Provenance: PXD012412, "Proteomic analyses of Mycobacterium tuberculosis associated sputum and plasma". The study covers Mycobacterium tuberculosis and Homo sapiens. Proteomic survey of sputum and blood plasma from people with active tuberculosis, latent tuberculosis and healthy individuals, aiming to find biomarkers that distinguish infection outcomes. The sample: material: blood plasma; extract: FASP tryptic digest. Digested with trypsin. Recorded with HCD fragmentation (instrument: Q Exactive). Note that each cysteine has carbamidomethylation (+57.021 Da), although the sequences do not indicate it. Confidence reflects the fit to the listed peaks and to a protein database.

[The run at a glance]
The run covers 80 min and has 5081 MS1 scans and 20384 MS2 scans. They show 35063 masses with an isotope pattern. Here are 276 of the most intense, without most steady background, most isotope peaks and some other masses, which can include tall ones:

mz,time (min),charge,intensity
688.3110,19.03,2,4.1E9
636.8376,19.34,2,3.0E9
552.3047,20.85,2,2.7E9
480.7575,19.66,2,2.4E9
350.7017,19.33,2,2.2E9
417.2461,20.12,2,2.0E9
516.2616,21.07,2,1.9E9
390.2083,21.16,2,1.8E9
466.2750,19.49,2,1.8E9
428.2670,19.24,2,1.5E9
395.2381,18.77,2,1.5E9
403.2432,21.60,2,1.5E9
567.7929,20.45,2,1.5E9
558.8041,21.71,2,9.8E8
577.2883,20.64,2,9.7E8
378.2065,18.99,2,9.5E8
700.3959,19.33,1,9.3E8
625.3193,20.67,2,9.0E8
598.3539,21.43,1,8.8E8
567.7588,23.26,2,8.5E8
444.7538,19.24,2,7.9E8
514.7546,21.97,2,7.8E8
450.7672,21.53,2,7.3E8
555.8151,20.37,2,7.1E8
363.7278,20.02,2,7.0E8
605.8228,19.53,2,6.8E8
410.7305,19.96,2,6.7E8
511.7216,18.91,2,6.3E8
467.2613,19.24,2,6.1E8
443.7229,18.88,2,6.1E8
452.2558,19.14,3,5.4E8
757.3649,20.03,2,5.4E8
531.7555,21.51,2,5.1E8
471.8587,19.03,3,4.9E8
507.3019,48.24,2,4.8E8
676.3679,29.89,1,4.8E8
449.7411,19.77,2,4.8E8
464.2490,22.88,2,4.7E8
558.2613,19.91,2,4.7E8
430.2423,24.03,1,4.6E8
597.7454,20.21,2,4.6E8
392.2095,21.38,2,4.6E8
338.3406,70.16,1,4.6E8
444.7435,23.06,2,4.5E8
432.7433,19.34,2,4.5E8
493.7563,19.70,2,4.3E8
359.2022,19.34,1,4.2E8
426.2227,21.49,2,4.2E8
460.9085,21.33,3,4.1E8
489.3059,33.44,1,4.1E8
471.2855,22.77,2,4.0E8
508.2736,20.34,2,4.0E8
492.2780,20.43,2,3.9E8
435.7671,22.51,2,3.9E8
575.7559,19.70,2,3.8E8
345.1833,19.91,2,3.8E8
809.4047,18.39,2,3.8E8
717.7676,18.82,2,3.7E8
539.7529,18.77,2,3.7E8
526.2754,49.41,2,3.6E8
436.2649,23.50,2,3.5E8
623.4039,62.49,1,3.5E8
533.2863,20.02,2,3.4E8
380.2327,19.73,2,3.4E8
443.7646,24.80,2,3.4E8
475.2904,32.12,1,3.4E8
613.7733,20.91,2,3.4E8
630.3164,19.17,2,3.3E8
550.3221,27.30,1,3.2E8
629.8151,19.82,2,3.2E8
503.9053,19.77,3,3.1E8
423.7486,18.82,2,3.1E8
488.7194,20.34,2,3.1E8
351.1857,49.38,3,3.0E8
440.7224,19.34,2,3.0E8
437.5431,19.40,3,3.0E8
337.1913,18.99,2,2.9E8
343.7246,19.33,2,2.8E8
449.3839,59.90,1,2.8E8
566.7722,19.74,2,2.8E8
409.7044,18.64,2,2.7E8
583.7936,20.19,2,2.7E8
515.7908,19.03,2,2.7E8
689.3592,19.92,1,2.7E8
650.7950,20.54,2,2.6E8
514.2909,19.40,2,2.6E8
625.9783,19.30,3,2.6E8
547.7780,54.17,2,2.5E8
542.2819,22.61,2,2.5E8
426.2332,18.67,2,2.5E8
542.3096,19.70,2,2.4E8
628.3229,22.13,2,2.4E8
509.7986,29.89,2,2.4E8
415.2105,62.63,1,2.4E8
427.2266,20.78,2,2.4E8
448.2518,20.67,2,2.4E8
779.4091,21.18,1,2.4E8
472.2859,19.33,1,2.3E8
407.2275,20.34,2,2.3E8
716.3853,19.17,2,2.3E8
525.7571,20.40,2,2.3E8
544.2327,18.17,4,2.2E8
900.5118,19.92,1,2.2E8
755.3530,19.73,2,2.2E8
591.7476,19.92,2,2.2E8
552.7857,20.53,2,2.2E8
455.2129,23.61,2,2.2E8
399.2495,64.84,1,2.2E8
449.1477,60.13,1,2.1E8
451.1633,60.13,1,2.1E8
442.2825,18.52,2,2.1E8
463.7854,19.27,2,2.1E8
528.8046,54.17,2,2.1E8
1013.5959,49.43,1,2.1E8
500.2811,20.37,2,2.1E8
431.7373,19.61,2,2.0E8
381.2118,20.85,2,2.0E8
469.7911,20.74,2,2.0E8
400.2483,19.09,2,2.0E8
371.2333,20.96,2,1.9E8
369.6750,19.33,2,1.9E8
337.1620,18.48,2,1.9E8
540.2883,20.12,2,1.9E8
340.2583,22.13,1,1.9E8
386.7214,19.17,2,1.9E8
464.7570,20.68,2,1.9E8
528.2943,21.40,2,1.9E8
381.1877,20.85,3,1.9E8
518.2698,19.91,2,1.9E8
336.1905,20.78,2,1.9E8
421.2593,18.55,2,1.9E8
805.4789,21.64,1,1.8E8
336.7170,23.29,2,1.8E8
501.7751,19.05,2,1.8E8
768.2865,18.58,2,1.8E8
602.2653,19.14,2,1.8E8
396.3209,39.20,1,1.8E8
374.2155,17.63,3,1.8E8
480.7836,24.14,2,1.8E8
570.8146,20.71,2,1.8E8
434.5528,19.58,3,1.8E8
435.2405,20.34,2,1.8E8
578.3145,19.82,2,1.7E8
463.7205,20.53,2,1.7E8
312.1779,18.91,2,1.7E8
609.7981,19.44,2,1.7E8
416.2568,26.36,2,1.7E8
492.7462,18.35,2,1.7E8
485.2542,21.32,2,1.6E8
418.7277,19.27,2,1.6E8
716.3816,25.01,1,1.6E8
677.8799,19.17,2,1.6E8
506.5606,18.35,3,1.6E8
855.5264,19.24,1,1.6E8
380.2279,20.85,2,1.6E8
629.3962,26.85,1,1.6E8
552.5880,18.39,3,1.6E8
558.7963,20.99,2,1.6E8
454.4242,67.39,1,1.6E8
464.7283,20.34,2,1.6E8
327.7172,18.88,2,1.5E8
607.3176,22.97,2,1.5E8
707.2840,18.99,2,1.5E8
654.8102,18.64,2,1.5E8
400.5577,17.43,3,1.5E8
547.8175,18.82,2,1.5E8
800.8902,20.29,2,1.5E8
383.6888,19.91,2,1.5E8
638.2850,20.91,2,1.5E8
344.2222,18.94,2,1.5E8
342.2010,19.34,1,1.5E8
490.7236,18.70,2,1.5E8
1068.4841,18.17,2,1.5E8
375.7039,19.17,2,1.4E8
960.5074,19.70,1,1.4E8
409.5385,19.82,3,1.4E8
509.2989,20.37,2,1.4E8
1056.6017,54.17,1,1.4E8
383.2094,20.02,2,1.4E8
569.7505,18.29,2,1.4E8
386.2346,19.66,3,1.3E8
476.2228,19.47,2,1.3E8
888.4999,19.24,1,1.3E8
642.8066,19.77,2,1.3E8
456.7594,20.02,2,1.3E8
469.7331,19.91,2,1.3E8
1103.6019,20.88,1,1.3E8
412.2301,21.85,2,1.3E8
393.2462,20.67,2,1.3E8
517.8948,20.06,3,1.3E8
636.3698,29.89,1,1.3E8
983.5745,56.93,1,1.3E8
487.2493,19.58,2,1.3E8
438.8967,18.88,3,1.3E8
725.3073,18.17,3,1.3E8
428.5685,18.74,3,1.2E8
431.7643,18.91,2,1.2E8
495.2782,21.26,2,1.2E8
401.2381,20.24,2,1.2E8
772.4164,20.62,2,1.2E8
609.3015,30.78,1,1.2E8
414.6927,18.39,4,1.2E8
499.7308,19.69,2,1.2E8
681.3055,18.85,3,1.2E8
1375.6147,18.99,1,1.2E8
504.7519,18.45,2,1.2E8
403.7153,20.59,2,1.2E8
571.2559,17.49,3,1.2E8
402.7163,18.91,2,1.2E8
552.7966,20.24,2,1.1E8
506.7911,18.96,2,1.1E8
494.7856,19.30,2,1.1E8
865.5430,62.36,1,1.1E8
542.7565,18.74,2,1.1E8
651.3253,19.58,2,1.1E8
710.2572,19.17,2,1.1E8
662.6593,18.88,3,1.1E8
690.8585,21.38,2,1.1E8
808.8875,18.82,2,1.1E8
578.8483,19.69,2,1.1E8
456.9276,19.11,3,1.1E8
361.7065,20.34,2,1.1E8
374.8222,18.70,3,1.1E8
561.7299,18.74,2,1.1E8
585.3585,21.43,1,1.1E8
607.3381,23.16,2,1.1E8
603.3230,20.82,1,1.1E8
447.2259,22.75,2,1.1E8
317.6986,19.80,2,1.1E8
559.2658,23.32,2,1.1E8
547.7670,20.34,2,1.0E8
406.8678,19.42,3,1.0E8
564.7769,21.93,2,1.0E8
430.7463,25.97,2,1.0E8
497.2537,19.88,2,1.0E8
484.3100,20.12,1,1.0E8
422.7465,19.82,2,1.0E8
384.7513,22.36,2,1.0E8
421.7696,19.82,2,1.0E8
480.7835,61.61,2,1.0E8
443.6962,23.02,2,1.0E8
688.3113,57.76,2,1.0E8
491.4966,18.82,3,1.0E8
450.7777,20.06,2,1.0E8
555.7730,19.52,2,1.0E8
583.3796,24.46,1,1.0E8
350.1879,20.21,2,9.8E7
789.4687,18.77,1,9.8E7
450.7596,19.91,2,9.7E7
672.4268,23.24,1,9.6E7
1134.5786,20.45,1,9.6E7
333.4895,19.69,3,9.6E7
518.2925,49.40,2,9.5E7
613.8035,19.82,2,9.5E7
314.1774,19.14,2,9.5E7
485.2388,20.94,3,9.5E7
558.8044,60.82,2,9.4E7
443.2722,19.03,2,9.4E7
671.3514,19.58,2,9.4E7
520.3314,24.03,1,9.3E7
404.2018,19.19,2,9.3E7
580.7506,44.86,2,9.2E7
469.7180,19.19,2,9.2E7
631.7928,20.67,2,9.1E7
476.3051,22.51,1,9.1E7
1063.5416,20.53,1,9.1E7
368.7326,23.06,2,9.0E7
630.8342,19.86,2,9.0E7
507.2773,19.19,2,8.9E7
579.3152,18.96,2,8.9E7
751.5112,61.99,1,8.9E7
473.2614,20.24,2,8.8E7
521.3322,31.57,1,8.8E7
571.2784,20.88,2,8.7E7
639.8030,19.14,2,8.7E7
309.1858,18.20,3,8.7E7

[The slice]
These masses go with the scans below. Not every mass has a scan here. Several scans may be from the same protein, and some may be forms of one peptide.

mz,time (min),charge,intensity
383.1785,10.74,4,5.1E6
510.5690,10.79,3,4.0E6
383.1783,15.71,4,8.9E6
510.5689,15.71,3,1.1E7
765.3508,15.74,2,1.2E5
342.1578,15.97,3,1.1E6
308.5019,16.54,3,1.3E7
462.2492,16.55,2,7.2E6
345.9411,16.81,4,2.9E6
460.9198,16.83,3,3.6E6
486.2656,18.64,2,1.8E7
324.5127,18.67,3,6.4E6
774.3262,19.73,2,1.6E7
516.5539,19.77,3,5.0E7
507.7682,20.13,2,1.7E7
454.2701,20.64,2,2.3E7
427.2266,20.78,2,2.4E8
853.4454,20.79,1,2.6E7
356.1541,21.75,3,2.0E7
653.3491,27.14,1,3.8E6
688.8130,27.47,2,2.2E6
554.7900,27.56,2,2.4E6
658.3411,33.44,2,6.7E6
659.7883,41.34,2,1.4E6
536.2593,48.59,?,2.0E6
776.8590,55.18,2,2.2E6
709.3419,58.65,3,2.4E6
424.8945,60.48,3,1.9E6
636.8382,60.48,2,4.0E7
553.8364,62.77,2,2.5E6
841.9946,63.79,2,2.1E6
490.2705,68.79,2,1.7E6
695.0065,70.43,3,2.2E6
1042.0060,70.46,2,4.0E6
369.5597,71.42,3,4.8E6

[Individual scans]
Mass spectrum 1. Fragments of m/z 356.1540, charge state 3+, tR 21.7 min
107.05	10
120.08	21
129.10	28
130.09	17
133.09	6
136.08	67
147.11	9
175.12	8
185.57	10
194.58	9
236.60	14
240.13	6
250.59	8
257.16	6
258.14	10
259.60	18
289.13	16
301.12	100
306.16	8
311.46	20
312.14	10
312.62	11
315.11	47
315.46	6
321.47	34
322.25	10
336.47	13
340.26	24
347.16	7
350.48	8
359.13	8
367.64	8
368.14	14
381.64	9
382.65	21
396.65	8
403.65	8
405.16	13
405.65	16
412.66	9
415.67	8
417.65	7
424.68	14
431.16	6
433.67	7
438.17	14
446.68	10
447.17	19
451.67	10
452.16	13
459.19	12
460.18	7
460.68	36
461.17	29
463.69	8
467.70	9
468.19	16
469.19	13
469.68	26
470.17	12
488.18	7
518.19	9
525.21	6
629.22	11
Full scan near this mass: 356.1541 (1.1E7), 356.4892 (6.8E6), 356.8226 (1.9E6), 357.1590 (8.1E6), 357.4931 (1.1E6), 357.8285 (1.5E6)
Annotation: none
Top candidate: no reliable match

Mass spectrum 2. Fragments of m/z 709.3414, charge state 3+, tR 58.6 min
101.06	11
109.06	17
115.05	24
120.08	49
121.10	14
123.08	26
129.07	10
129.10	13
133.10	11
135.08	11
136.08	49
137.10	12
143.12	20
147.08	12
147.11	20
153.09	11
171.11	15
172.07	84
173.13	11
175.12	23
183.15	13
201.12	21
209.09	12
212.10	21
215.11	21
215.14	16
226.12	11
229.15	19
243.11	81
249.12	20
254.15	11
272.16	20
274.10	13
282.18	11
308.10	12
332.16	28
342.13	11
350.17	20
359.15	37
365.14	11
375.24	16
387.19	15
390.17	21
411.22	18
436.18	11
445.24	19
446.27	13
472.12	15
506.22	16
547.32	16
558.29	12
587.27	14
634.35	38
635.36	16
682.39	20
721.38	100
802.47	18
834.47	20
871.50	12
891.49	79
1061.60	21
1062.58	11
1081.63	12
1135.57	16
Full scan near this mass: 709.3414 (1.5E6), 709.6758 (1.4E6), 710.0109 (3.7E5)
Annotation: 115.05 (b1); 120.08 (immonium F); 129.07 (internal GA); 143.12 (internal GL-CO); 171.11 (internal GL); 172.07 (b2); 173.13 (internal LS-CO); 175.12 (y1); 201.12 (internal LS); 215.11 (a3); 243.11 (b3); 254.15 (internal ASL-H2O); 272.16 (internal ASL); 308.10 (internal FC); 375.24 (y3); 390.17 (b4); 446.27 (y4); 547.32 (y5); 634.35 (y6); 721.38 (y7); 834.47 (y8); 891.49 (y9); 1061.60 (y11)
Top candidate: (carb)-AGAFCLSEDAGLGISSTASLR (0.90)

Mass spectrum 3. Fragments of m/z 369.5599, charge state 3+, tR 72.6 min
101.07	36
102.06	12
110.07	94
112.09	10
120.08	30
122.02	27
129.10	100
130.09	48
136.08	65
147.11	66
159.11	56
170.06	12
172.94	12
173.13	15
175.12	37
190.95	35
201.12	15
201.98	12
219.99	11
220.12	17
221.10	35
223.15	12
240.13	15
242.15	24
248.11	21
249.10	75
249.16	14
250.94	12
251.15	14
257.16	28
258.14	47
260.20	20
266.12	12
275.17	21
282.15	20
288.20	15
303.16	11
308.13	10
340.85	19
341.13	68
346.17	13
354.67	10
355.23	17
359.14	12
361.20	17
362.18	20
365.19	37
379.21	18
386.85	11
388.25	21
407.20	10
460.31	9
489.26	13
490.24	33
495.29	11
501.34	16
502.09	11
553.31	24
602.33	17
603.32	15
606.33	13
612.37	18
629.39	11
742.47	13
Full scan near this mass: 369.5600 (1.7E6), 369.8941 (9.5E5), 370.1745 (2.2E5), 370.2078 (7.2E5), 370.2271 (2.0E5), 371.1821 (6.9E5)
Annotation: 101.07 (immonium Q); 110.07 (immonium H); 129.10 (y1-H2O); 130.09 (y1-NH3); 147.11 (y1); 257.16 (y2-H2O); 258.14 (y2-NH3); 275.17 (y2); 355.23 (internal IQL); 365.19 (b3); 379.21 (internal QHI); 388.25 (y3); 501.34 (y4); 606.33 (b5); 612.37 (y5-NH3); 629.39 (y5); 742.47 (y6)
Top candidate: VQHIQLLQK (0.99)

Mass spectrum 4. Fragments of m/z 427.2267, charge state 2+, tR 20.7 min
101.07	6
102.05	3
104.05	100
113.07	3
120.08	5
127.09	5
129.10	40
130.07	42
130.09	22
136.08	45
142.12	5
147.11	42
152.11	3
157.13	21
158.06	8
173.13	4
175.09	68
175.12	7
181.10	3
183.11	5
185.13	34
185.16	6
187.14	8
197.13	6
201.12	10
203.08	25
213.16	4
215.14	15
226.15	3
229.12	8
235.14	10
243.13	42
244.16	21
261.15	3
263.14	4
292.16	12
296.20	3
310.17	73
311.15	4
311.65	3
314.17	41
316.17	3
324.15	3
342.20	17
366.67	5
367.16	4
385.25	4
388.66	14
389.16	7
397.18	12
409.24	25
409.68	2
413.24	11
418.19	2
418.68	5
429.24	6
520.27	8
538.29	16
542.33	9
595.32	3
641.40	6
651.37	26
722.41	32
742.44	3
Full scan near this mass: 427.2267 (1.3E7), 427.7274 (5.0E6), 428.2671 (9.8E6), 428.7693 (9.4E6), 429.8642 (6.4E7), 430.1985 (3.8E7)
Annotation: 102.05 (immonium E); 104.05 (immonium M); 129.10 (y1-H2O); 130.09 (y1-NH3); 136.08 (immonium Y); 147.11 (y1); 157.13 (internal AL-CO); 175.09 (a2); 185.13 (internal AL); 201.12 (internal EV-CO); 203.08 (b2); 215.14 (internal LE-CO); 229.12 (internal EV); 235.14 (internal VY-CO); 243.13 (internal LE); 263.14 (internal VY); 292.16 (y2-H2O); 310.17 (y2); 314.17 (internal ALE); 342.20 (internal LEV); 409.24 (y3); 413.24 (internal ALEV); 520.27 (y4-H2O); 538.29 (y4); 651.37 (y5); 722.41 (y6)
Top candidate: MALEVYK (0.99)

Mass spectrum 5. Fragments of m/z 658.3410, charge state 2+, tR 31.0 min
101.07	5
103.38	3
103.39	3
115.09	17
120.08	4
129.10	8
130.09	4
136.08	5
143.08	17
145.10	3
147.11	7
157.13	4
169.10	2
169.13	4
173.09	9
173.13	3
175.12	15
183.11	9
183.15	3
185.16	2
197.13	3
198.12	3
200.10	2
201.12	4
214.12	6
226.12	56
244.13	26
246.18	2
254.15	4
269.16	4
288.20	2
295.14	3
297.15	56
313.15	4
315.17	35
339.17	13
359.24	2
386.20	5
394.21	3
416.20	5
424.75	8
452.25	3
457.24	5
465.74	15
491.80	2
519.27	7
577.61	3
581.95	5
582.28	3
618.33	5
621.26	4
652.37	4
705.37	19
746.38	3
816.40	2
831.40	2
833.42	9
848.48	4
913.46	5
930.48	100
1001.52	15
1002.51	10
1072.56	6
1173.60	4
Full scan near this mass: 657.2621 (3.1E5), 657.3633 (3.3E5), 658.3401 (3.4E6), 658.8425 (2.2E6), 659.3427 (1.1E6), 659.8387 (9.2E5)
Annotation: 101.07 (immonium Q); 115.09 (a1); 143.08 (b1); 145.10 (internal TA-CO); 169.10 (internal AP); 173.09 (internal TA); 175.12 (y1); 226.12 (b2-H2O); 244.13 (b2); 288.20 (y2); 295.14 (internal PQS-H2O); 297.15 (b3-H2O); 313.15 (internal PQS); 315.17 (b3); 359.24 (y3); 386.20 (b4); 465.74 (y8++); 519.27 (y4); 618.33 (y5); 705.37 (y6); 816.40 (y7-NH3); 833.42 (y7); 913.46 (y8-NH3); 930.48 (y8); 1001.52 (y9); 1072.56 (y10); 1173.60 (y11)
Top candidate: (carb)-VTAAPQSVCALR (0.90)

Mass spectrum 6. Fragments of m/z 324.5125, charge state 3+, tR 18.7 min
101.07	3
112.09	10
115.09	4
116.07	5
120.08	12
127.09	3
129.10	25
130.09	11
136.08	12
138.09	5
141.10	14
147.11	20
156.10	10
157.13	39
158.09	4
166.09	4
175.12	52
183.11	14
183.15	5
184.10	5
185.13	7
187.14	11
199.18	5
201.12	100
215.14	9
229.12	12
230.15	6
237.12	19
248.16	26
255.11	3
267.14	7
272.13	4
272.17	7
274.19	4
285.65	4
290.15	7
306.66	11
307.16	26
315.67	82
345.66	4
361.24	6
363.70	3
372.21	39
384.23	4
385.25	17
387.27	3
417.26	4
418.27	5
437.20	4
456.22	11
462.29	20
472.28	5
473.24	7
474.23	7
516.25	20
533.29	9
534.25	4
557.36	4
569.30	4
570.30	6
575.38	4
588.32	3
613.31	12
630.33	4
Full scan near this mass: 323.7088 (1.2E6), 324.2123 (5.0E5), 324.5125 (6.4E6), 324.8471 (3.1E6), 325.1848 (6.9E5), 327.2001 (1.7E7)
Annotation: 112.09 (immonium R-NH3); 158.09 (y1-NH3); 175.12 (y1); 201.12 (a2); 229.12 (b2); 267.14 (y4++); 272.13 (y2-H2O); 290.15 (y2); 306.66 (y5-H2O++); 307.16 (y5-NH3++); 315.67 (y5++); 372.21 (y6++); 456.22 (internal PSRD); 516.25 (y4-NH3); 613.31 (y5-NH3); 630.33 (y5)
Top candidate: DLLPSRDR (0.99)

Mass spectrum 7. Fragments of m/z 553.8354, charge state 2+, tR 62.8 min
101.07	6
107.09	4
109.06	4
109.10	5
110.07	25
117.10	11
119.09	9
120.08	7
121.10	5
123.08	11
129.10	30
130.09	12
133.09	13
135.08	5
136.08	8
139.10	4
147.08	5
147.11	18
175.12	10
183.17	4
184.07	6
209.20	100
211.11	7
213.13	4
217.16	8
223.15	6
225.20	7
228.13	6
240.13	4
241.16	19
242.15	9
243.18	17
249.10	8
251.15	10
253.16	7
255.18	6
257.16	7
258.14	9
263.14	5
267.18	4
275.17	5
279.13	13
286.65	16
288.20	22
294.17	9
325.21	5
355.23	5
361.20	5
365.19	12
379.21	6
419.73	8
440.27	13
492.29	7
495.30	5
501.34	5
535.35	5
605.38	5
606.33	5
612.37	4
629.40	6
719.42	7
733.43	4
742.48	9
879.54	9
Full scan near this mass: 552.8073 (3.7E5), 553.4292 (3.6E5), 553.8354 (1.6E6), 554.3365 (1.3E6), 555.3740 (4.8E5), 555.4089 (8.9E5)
The same neutral mass as scan 3, in a different charge state, but 10 min earlier. The peaks in common include that scan's b3, b5, y1, y2, y4, y5 and y6.
Annotation: 101.07 (immonium Q); 110.07 (immonium H); 129.10 (y1-H2O); 130.09 (y1-NH3); 147.11 (y1); 211.11 (b2-NH3); 228.13 (b2); 257.16 (y2-H2O); 258.14 (y2-NH3); 275.17 (y2); 355.23 (internal IQL); 365.19 (b3); 379.21 (internal QHI); 440.27 (y7++); 492.29 (internal HIQL); 501.34 (y4); 606.33 (b5); 612.37 (y5-NH3); 629.40 (y5); 719.42 (b6); 742.48 (y6); 879.54 (y7)
Top candidate: VQHIQLLQK (0.99)

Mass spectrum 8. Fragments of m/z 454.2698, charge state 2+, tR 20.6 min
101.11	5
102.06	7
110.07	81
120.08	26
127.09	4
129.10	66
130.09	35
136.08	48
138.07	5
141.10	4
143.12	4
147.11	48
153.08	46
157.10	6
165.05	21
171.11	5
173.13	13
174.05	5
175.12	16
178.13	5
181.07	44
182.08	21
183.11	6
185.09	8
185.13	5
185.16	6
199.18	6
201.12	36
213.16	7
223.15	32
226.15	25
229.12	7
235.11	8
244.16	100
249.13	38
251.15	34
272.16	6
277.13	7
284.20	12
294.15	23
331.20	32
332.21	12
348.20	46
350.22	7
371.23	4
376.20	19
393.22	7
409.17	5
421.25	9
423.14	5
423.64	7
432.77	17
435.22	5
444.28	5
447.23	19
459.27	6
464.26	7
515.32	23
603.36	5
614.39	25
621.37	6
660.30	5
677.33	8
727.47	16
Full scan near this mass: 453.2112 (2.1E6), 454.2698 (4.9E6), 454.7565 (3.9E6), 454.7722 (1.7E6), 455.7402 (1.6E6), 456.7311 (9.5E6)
Annotation: 101.11 (immonium K); 110.07 (immonium H); 129.10 (y1-H2O); 130.09 (y1-NH3); 143.12 (internal VA-CO); 147.11 (y1); 153.08 (a1); 157.10 (internal SP-CO); 171.11 (internal VA); 173.13 (internal LS-CO); 181.07 (b1); 183.11 (internal LS-H2O); 185.09 (internal SP); 185.13 (internal AL); 185.16 (internal LV-CO); 201.12 (internal LS); 213.16 (internal LV); 226.15 (y2-H2O); 244.16 (y2); 272.16 (internal ALS); 284.20 (internal LVA); 294.15 (b2); 331.20 (y3); 371.23 (internal VALS); 393.22 (b3); 444.28 (y4); 464.26 (b4); 515.32 (y5); 614.39 (y6); 727.47 (y7)
Top candidate: (carb)-HLVALSPK (0.90)

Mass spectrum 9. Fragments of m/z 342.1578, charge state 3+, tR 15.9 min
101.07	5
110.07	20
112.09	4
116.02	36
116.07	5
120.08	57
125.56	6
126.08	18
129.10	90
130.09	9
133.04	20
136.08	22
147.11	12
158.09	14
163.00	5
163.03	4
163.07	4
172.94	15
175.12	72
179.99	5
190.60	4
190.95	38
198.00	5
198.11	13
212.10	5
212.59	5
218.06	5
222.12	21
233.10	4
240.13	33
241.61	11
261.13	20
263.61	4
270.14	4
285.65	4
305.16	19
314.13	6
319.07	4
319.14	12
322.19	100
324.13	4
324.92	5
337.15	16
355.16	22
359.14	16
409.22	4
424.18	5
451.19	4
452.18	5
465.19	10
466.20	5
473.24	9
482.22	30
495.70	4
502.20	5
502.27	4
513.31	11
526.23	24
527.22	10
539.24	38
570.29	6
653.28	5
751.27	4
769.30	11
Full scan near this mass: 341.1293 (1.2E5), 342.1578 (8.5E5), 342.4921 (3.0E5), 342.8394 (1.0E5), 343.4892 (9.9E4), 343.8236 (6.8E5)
Annotation: 101.07 (a1); 112.09 (immonium R-NH3); 120.08 (b2-H2O++); 133.04 (immonium C(cam)); 158.09 (y1-NH3); 175.12 (y1); 218.06 (internal GC); 233.10 (y3-NH3++); 240.13 (b2-NH3); 241.61 (y3++); 263.61 (b5-NH3++); 305.16 (y2-NH3); 322.19 (y2); 355.16 (b3-NH3); 465.19 (y3-NH3); 482.22 (y3); 526.23 (b5-NH3); 539.24 (y4); 653.28 (y5); 751.27 (y6-NH3)
Top candidate: QKDNGCFR (0.99)

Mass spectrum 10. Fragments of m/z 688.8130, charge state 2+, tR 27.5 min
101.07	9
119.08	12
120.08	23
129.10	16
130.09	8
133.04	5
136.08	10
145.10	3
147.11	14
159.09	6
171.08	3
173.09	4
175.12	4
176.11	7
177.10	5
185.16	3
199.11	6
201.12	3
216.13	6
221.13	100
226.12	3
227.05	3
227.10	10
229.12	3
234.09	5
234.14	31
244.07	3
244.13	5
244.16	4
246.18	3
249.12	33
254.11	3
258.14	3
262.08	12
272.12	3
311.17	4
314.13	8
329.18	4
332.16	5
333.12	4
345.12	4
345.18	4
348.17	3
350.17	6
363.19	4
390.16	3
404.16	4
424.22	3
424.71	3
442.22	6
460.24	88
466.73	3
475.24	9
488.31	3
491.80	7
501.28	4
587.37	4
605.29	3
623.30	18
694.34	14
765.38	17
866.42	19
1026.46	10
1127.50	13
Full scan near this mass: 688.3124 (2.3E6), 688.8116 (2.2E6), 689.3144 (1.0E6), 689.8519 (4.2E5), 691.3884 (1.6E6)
Annotation: none
Top candidate: unassigned
A peptide near this m/z would explain some peaks: TFTCTAAYPESK [z=2] - 147.11 (y1); 234.14 (y2); 249.12 (b2); 350.17 (b3); 363.19 (y3); 460.24 (y4); 623.30 (y5); 694.34 (y6); 765.38 (y7); 866.42 (y8); 1026.46 (y9); 1127.50 (y10)

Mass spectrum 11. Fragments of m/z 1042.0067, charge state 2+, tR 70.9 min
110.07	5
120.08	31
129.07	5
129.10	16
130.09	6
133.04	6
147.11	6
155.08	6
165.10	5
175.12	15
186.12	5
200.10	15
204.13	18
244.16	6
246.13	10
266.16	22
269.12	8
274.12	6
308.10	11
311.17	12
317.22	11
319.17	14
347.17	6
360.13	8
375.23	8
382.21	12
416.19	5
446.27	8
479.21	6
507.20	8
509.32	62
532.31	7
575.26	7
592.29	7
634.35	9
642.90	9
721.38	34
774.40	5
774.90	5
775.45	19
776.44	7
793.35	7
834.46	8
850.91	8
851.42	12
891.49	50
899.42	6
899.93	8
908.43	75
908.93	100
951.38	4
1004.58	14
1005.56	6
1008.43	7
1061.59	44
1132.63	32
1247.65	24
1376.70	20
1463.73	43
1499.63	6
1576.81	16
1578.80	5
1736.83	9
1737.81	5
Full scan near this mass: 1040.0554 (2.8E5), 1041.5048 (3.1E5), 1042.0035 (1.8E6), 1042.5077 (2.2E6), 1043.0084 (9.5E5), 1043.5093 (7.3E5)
Compared with scan 2, this peptide measures about 43.00 Da lighter. Recurring here: that scan's y1, y3, y4, y6, y7, y8, y9 and y11. Shifted by that mass: scan 2's b2 to 129.07, b3 to 200.10, b4 to 347.17.
Annotation: 120.08 (immonium F); 129.07 (b2); 133.04 (immonium C(cam)); 175.12 (y1); 200.10 (b3); 246.13 (internal CL-CO); 274.12 (internal CL); 308.10 (internal FC); 319.17 (a4); 347.17 (b4); 375.23 (y3); 446.27 (y4); 479.21 (a5); 507.20 (b5); 634.35 (y6); 721.38 (y7); 834.46 (y8); 891.49 (y9); 951.38 (b9); 1004.58 (y10); 1061.59 (y11); 1132.63 (y12); 1247.65 (y13); 1376.70 (y14); 1463.73 (y15); 1576.81 (y16); 1736.83 (y17)
Top candidate: AGAFCLSEDAGLGISSTASLR (0.99)

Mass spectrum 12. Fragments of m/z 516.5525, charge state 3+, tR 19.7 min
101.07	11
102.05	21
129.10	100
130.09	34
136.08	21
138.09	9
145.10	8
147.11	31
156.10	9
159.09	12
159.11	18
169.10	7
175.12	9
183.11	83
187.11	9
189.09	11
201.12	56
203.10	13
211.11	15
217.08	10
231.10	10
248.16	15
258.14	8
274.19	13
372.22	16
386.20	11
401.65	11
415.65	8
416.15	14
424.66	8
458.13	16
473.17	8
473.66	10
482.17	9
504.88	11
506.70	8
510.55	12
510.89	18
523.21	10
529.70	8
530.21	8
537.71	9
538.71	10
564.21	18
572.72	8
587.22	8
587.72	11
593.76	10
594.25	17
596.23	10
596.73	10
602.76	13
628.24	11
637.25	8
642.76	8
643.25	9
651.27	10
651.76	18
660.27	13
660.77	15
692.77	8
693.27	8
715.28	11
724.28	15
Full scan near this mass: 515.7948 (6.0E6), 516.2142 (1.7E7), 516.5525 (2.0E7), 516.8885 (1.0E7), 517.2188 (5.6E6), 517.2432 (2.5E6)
Annotation: 101.07 (immonium Q); 102.05 (a1); 129.10 (y1-H2O); 130.09 (y1-NH3); 136.08 (immonium Y); 138.09 (y2++); 147.11 (y1); 201.12 (a2); 211.11 (b2-H2O); 258.14 (y2-NH3); 386.20 (y3-NH3); 415.65 (y6-H2O++); 416.15 (y6-NH3++); 424.66 (y6++); 473.17 (y7-H2O++); 473.66 (y7-NH3++); 482.17 (y7++); 506.70 (b8-H2O++); 510.55 (precursor-H2O+++); 510.89 (precursor-NH3+++); 537.71 (y8-NH3++); 564.21 (b9-H2O++); 593.76 (y9-H2O++); 594.25 (y9-NH3++); 602.76 (y9++); 628.24 (b10-H2O++); 637.25 (b10++); 651.27 (y10-H2O++); 651.76 (y10-NH3++); 660.27 (y10++); 660.77 (y10++ isotope); 692.77 (b11-NH3++); 693.27 (b11-NH3++ isotope)
Top candidate: EVDLKDYEDQQK and a calcium ion in place of two protons (+37.947 Da), position not fixed by the fragments (0.90)

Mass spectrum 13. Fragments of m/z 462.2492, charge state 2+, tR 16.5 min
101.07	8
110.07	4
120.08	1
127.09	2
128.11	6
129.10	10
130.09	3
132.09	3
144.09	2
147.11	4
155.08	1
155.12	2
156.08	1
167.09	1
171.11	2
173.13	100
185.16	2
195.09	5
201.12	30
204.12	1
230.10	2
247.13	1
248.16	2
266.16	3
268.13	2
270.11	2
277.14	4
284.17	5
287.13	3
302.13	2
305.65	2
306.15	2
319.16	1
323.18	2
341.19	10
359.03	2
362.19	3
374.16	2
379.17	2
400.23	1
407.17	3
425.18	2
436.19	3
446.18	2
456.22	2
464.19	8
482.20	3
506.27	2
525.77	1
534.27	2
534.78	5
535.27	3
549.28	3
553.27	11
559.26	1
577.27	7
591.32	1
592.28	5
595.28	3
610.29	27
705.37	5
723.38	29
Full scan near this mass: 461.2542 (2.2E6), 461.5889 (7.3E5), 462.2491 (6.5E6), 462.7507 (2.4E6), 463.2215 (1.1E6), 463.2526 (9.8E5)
Annotation: 110.07 (immonium H); 127.09 (internal GP-CO); 129.10 (y1-H2O); 130.09 (y1-NH3); 147.11 (y1); 155.08 (internal GP); 167.09 (internal GH-CO); 171.11 (internal IG); 173.13 (a2); 195.09 (internal GH); 201.12 (b2); 266.16 (y2-H2O); 268.13 (y5-H2O++); 270.11 (internal GPD); 277.14 (y5++); 284.17 (y2); 305.65 (y6++); 323.18 (y3-H2O); 341.19 (y3); 362.19 (y7++); 407.17 (internal PDGH); 456.22 (y4); 553.27 (y5); 592.28 (y6-H2O); 610.29 (y6); 705.37 (y7-H2O); 723.38 (y7)
Top candidate: TVIGPDGHK (0.99)

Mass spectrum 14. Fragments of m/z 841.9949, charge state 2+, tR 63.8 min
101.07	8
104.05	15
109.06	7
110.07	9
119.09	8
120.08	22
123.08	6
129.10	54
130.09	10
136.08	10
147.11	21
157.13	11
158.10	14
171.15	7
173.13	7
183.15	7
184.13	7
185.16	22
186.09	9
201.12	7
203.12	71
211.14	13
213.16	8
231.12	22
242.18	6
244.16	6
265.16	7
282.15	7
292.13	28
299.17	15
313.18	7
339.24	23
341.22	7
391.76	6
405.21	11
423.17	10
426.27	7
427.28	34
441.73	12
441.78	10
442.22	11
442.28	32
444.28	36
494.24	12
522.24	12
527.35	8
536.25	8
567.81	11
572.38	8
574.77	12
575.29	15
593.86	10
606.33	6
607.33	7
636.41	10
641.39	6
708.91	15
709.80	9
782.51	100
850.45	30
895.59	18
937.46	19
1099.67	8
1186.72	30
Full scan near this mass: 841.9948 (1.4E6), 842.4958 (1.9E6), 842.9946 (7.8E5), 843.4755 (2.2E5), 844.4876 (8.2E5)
Annotation: none
Top candidate: unassigned

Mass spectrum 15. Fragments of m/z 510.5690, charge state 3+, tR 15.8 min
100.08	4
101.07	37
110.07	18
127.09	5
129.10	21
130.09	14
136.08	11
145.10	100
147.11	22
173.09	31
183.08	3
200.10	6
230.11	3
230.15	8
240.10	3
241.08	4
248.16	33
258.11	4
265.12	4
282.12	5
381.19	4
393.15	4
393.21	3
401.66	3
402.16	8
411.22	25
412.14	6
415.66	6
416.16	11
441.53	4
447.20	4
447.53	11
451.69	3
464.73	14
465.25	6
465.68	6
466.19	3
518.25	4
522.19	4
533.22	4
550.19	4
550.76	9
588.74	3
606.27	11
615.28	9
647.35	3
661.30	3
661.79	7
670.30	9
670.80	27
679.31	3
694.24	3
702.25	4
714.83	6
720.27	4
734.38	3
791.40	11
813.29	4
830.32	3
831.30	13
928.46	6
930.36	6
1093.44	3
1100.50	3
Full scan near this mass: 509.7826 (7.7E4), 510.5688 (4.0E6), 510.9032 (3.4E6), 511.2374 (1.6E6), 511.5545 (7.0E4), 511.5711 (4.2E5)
Annotation: 101.07 (immonium Q); 110.07 (immonium H); 129.10 (y1-H2O); 130.09 (y1-NH3); 136.08 (immonium Y); 145.10 (a2); 147.11 (y1); 173.09 (b2); 200.10 (internal AQ); 230.11 (internal QE-CO); 230.15 (y2-H2O); 240.10 (internal QE-H2O); 248.16 (y2); 258.11 (internal QE); 265.12 (internal YT); 282.12 (internal HGS); 381.19 (internal GSHV); 393.21 (y3-H2O); 411.22 (y3); 464.73 (y8++); 550.76 (y10++); 606.27 (y11-H2O++); 615.28 (y11++); 647.35 (y5); 670.30 (y12-H2O++); 670.80 (y12-NH3++); 679.31 (y12++); 714.83 (y13++); 734.38 (y6); 791.40 (y7); 928.46 (y8); 1100.50 (y10)
Top candidate: TAQEGDHGSHVYTK (0.99)

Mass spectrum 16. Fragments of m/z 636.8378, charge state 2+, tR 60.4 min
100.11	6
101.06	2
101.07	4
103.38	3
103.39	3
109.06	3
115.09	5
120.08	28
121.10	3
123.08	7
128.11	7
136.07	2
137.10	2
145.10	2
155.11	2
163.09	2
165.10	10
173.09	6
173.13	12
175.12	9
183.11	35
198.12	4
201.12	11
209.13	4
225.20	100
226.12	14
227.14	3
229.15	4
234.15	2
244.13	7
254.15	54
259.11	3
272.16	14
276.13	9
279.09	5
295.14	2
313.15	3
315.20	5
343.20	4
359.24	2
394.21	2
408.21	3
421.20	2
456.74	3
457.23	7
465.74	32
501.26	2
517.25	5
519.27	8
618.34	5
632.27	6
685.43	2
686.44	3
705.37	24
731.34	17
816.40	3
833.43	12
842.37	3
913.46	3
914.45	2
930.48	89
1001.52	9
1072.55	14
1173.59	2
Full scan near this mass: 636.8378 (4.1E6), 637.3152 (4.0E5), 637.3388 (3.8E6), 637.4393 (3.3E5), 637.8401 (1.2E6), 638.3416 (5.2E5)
Compared with scan 5, this peptide measures about 43.01 Da lighter. The peaks in common include scan 5's y5, y6, y7, y8, y8++, y9, y10 and y11. Moved by the same mass: that scan's b2 to 201.12, b3 to 272.16, b4 to 343.20.
Annotation: 101.07 (immonium Q); 145.10 (internal TA-CO); 173.09 (internal TA); 173.13 (a2); 175.12 (y1); 183.11 (b2-H2O); 198.12 (internal PQ-CO); 201.12 (b2); 226.12 (internal PQ); 244.13 (internal TAA); 254.15 (b3-H2O); 272.16 (b3); 295.14 (internal PQS-H2O); 313.15 (internal PQS); 315.20 (a4); 343.20 (b4); 359.24 (y3); 408.21 (y7-H2O++); 456.74 (y8-H2O++); 457.23 (y8-NH3++); 465.74 (y8++); 501.26 (y9++); 519.27 (y4); 618.34 (y5); 705.37 (y6); 816.40 (y7-NH3); 833.43 (y7); 913.46 (y8-NH3); 930.48 (y8); 1001.52 (y9); 1072.55 (y10); 1173.59 (y11)
Top candidate: VTAAPQSVCALR (0.99)

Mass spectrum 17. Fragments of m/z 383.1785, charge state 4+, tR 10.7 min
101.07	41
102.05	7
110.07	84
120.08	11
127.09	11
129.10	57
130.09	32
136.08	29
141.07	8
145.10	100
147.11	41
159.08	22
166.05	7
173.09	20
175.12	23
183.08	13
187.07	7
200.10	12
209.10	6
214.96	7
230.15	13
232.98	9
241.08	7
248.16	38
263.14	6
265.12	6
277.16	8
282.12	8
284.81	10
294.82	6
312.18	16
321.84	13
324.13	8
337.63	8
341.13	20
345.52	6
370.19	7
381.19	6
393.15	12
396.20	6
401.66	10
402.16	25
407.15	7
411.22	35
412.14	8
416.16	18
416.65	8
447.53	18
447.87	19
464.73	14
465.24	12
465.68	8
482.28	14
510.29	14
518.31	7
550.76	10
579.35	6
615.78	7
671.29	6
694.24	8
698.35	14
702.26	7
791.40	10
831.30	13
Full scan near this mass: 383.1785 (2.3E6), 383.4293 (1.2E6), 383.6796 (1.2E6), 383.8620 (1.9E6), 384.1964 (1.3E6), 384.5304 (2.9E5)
Same neutral mass as scan 15, at another charge, but 5 min earlier. Shared peaks include scan 15's b2, y1, y2, y3, y7, y8++ and y10++.
Annotation: 101.07 (immonium Q); 102.05 (immonium E); 110.07 (immonium H); 129.10 (y1-H2O); 130.09 (y1-NH3); 136.08 (immonium Y); 145.10 (a2); 147.11 (y1); 159.08 (internal EG-CO); 173.09 (b2); 187.07 (internal EG); 200.10 (internal AQ); 230.15 (y2-H2O); 248.16 (y2); 263.14 (internal VY); 265.12 (internal YT); 282.12 (internal HGS); 381.19 (internal GSHV); 396.20 (y7++); 411.22 (y3); 464.73 (y8++); 510.29 (y4); 550.76 (y10++); 791.40 (y7)
Top candidate: TAQEGDHGSHVYTK (0.99)

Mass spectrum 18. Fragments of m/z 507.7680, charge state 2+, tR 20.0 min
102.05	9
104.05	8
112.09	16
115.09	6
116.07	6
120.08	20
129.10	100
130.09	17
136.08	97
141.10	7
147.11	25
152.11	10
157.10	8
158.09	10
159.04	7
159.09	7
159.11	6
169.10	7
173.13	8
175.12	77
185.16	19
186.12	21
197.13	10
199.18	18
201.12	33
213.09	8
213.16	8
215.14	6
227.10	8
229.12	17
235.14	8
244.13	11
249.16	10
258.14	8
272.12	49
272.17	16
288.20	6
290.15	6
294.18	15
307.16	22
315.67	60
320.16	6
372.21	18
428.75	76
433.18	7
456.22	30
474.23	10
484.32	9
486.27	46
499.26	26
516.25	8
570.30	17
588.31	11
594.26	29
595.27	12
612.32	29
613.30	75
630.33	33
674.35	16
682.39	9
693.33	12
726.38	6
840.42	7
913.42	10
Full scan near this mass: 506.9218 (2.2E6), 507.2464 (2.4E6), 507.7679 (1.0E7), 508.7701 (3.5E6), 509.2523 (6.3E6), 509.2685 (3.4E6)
Compared with scan 6, this peptide measures about 43.01 Da heavier. Shared peaks include scan 6's y1, y2, y5, y5++ and y6++. Moved by the same mass: scan 6's b2 to 272.12.
Annotation: 112.09 (immonium R-NH3); 158.09 (y1-NH3); 159.04 (b1); 175.12 (y1); 244.13 (a2); 272.12 (b2); 290.15 (y2); 307.16 (y5-NH3++); 315.67 (y5++); 372.21 (y6++); 428.75 (y7++); 456.22 (internal PSRD); 499.26 (precursor-NH3++); 516.25 (y4-NH3); 612.32 (y5-H2O); 613.30 (y5-NH3); 630.33 (y5); 726.38 (y6-NH3); 840.42 (b7)
Top candidate: (carb)-DLLPSRDR (0.85)

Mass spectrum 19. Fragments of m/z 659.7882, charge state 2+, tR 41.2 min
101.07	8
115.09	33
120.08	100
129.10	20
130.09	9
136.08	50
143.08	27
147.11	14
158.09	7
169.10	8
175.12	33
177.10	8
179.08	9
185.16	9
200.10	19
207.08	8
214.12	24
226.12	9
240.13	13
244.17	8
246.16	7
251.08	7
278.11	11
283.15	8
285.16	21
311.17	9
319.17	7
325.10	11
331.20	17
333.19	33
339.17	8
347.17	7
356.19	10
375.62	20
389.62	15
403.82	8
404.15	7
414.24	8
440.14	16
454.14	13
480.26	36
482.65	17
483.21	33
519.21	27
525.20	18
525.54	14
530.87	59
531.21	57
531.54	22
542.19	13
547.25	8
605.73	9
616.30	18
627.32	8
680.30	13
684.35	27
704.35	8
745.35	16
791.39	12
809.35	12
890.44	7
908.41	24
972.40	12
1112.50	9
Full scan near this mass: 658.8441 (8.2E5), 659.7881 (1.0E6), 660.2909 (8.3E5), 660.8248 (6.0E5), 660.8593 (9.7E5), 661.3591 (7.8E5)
Annotation: 115.09 (a1); 120.08 (immonium F); 136.08 (immonium Y); 143.08 (b1); 158.09 (y1-NH3); 175.12 (y1); 200.10 (b2); 319.17 (a3); 347.17 (b3); 414.24 (y4-CH4SO); 616.30 (y6-CH4SO); 680.30 (y6); 745.35 (y7-CH4SO); 809.35 (y7); 908.41 (y8-CH4SO); 972.40 (y8); 1112.50 (y10-CH4SO)
Top candidate: (carb)-VGFYESDVM(ox)GR (0.70)

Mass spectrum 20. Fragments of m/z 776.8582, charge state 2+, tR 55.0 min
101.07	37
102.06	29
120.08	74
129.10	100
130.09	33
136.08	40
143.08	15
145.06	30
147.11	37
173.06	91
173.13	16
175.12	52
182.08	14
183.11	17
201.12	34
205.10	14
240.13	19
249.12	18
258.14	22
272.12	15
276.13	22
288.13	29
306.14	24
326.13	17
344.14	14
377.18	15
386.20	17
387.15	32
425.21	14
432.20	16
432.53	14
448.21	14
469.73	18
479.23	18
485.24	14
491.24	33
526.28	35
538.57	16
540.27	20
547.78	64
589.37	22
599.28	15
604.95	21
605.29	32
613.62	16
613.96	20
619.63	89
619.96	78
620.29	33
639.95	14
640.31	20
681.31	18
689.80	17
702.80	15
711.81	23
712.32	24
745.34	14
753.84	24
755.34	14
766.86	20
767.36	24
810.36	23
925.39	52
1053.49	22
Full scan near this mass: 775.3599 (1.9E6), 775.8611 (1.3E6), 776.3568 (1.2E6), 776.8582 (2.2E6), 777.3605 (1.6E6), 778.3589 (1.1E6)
Annotation: 101.07 (immonium Q); 102.06 (immonium E); 129.10 (y1-H2O); 130.09 (y1-NH3); 136.08 (immonium Y); 145.06 (a1); 147.11 (y1); 173.06 (b1); 258.14 (y2-NH3); 272.12 (b2); 386.20 (y3-NH3); 387.15 (b3); 810.36 (y6); 925.39 (y7); 1053.49 (y8)
Top candidate: (carb)-EVDLKDYEDQQK (0.90)

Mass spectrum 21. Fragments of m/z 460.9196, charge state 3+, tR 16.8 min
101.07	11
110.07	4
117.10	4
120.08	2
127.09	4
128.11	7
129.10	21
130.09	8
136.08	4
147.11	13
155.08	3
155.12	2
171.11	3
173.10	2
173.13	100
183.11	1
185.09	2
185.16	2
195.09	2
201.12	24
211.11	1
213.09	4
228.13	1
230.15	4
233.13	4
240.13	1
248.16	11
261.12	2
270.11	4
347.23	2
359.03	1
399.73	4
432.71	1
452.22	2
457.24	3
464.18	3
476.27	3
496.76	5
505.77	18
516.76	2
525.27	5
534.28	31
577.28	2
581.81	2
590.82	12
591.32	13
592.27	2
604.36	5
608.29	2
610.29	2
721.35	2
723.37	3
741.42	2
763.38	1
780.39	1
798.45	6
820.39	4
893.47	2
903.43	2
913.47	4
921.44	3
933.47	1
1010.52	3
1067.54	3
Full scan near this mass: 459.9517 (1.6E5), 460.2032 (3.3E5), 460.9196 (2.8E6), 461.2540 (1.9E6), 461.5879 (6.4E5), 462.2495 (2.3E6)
Against scan 13, the neutral mass is about 457.25 Da heavier. Recurring here: scan 13's b2 and y1. Shifted by that mass, divided by the ion's charge: that scan's y2 to 741.42 (y6 here), y3 to 798.45 (y7 here), y4 to 913.47 (y8 here), y5 to 1010.52 (y9 here), y5++ to 505.77 (y9++ here).
Annotation: 110.07 (immonium H); 127.09 (internal GP-CO); 129.10 (y1-H2O); 130.09 (y1-NH3); 147.11 (y1); 155.08 (internal GP); 171.11 (internal IG); 173.13 (a2); 183.11 (b2-H2O); 185.09 (internal PD-CO); 195.09 (internal GH); 201.12 (b2); 213.09 (internal PD); 230.15 (y2-H2O); 248.16 (y2); 270.11 (internal GPD); 347.23 (y3); 399.73 (y7++); 452.22 (internal GHKE); 457.24 (y8++); 476.27 (y4); 496.76 (y9-H2O++); 505.77 (y9++); 525.27 (y10-H2O++); 534.28 (y10++); 581.81 (y11-H2O++); 590.82 (y11++); 591.32 (y11++ isotope); 604.36 (y5); 741.42 (y6); 798.45 (y7); 913.47 (y8); 1010.52 (y9); 1067.54 (y10)
Top candidate: TVIGPDGHKEVTK (0.99)

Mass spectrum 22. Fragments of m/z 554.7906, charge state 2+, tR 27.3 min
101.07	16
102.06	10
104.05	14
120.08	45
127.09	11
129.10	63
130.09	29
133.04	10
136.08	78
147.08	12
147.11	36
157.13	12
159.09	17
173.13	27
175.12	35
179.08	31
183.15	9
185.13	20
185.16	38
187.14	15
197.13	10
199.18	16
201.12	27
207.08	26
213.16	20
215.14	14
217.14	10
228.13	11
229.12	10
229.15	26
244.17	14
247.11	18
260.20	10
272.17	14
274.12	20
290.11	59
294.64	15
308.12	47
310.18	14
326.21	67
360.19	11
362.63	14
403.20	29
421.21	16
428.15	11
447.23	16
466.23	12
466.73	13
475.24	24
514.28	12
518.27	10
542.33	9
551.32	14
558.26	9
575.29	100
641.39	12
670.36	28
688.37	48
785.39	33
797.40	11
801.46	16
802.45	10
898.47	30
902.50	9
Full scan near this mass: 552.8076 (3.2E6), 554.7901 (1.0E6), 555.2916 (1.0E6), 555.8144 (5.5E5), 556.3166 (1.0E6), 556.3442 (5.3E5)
Annotation: none
Top candidate: unidentified

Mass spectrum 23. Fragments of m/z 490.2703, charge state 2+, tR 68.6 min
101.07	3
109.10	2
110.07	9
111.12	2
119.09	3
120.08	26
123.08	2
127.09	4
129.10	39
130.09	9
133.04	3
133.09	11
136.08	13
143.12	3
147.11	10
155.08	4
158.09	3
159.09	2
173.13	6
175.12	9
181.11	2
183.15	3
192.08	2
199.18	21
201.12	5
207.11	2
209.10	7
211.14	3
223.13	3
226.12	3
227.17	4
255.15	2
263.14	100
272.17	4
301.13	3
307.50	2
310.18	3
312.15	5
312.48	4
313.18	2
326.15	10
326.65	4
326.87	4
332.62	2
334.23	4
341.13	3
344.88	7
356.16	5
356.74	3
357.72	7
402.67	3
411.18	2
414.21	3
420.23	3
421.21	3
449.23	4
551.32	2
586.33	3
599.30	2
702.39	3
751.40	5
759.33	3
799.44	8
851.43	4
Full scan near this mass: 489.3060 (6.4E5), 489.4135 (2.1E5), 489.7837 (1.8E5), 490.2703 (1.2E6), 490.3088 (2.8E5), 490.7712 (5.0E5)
Annotation: 101.07 (immonium Q); 129.10 (y1-H2O); 130.09 (y1-NH3); 136.08 (immonium Y); 147.11 (y1); 159.09 (immonium W); 226.12 (b2-NH3); 310.18 (y2); 420.23 (y3-H2O); 421.21 (y3-NH3); 551.32 (y4); 851.43 (y6)
Top candidate: KNWIQYK (0.90)

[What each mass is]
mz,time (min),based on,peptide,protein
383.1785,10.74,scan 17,TAQEGDHGSHVYTK,A2M
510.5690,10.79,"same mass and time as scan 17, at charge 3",TAQEGDHGSHVYTK,A2M
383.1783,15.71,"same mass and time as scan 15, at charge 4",TAQEGDHGSHVYTK,A2M
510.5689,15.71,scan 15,TAQEGDHGSHVYTK,A2M
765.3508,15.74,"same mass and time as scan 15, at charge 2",TAQEGDHGSHVYTK,A2M
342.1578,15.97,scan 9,QKDNGCFR,A2M (or a close relative)
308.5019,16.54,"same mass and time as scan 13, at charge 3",TVIGPDGHK,FGA
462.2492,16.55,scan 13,TVIGPDGHK,FGA
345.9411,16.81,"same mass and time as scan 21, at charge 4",TVIGPDGHKEVTK,FGA
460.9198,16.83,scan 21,TVIGPDGHKEVTK,FGA
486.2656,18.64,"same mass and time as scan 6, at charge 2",DLLPSRDR,FGA
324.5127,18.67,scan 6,DLLPSRDR,FGA
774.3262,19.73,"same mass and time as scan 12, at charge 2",EVDLKDYEDQQK with a calcium ion in place of two protons (+37.947 Da); the site is not settled,FGA
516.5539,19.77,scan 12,EVDLKDYEDQQK + a calcium ion in place of two protons (+37.947 Da) (site open),FGA
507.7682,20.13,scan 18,(carb)-DLLPSRDR,FGA
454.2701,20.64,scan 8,(carb)-HLVALSPK,SERPINA6
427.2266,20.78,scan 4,MALEVYK,C4BPA
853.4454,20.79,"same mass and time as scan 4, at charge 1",MALEVYK,C4BPA
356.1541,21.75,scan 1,no label,-
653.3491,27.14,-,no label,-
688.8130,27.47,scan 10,no label,-
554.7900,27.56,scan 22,no label,-
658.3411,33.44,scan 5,(carb)-VTAAPQSVCALR,A2M
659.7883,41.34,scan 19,(carb)-VGFYESDVM(ox)GR (uncertain),"A2M, if the peptide is right"
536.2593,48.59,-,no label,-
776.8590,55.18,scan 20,(carb)-EVDLKDYEDQQK,FGA
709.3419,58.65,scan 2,(carb)-AGAFCLSEDAGLGISSTASLR,A2M (or a close relative)
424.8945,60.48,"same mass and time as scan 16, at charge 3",VTAAPQSVCALR,A2M
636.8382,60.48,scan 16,VTAAPQSVCALR,A2M
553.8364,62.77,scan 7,VQHIQLLQK,FGA
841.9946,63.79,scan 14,no label,-
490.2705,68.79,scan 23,KNWIQYK,FGG
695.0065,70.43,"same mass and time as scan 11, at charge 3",AGAFCLSEDAGLGISSTASLR,A2M (or a close relative)
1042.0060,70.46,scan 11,AGAFCLSEDAGLGISSTASLR,A2M (or a close relative)
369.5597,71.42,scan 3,VQHIQLLQK,FGA

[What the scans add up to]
- Scans 2, 5, 9, 11, 15, 16 and 17: 4 peptides of Alpha-2-macroglobulin (A2M, P01023). These scans cover residues 587-598, 767-787, 1074-1081 and 1134-1147 of its 1474 residues. 2 of the peptides could also come from a close relative. Scan 19 may belong here too.
- Scans 3, 6, 7, 12, 13, 18, 20 and 21: 5 peptides of Fibrinogen alpha chain (FGA, P02671). These scans cover residues 149-157, 191-202, 211-218 and 468-480 of its 866 residues.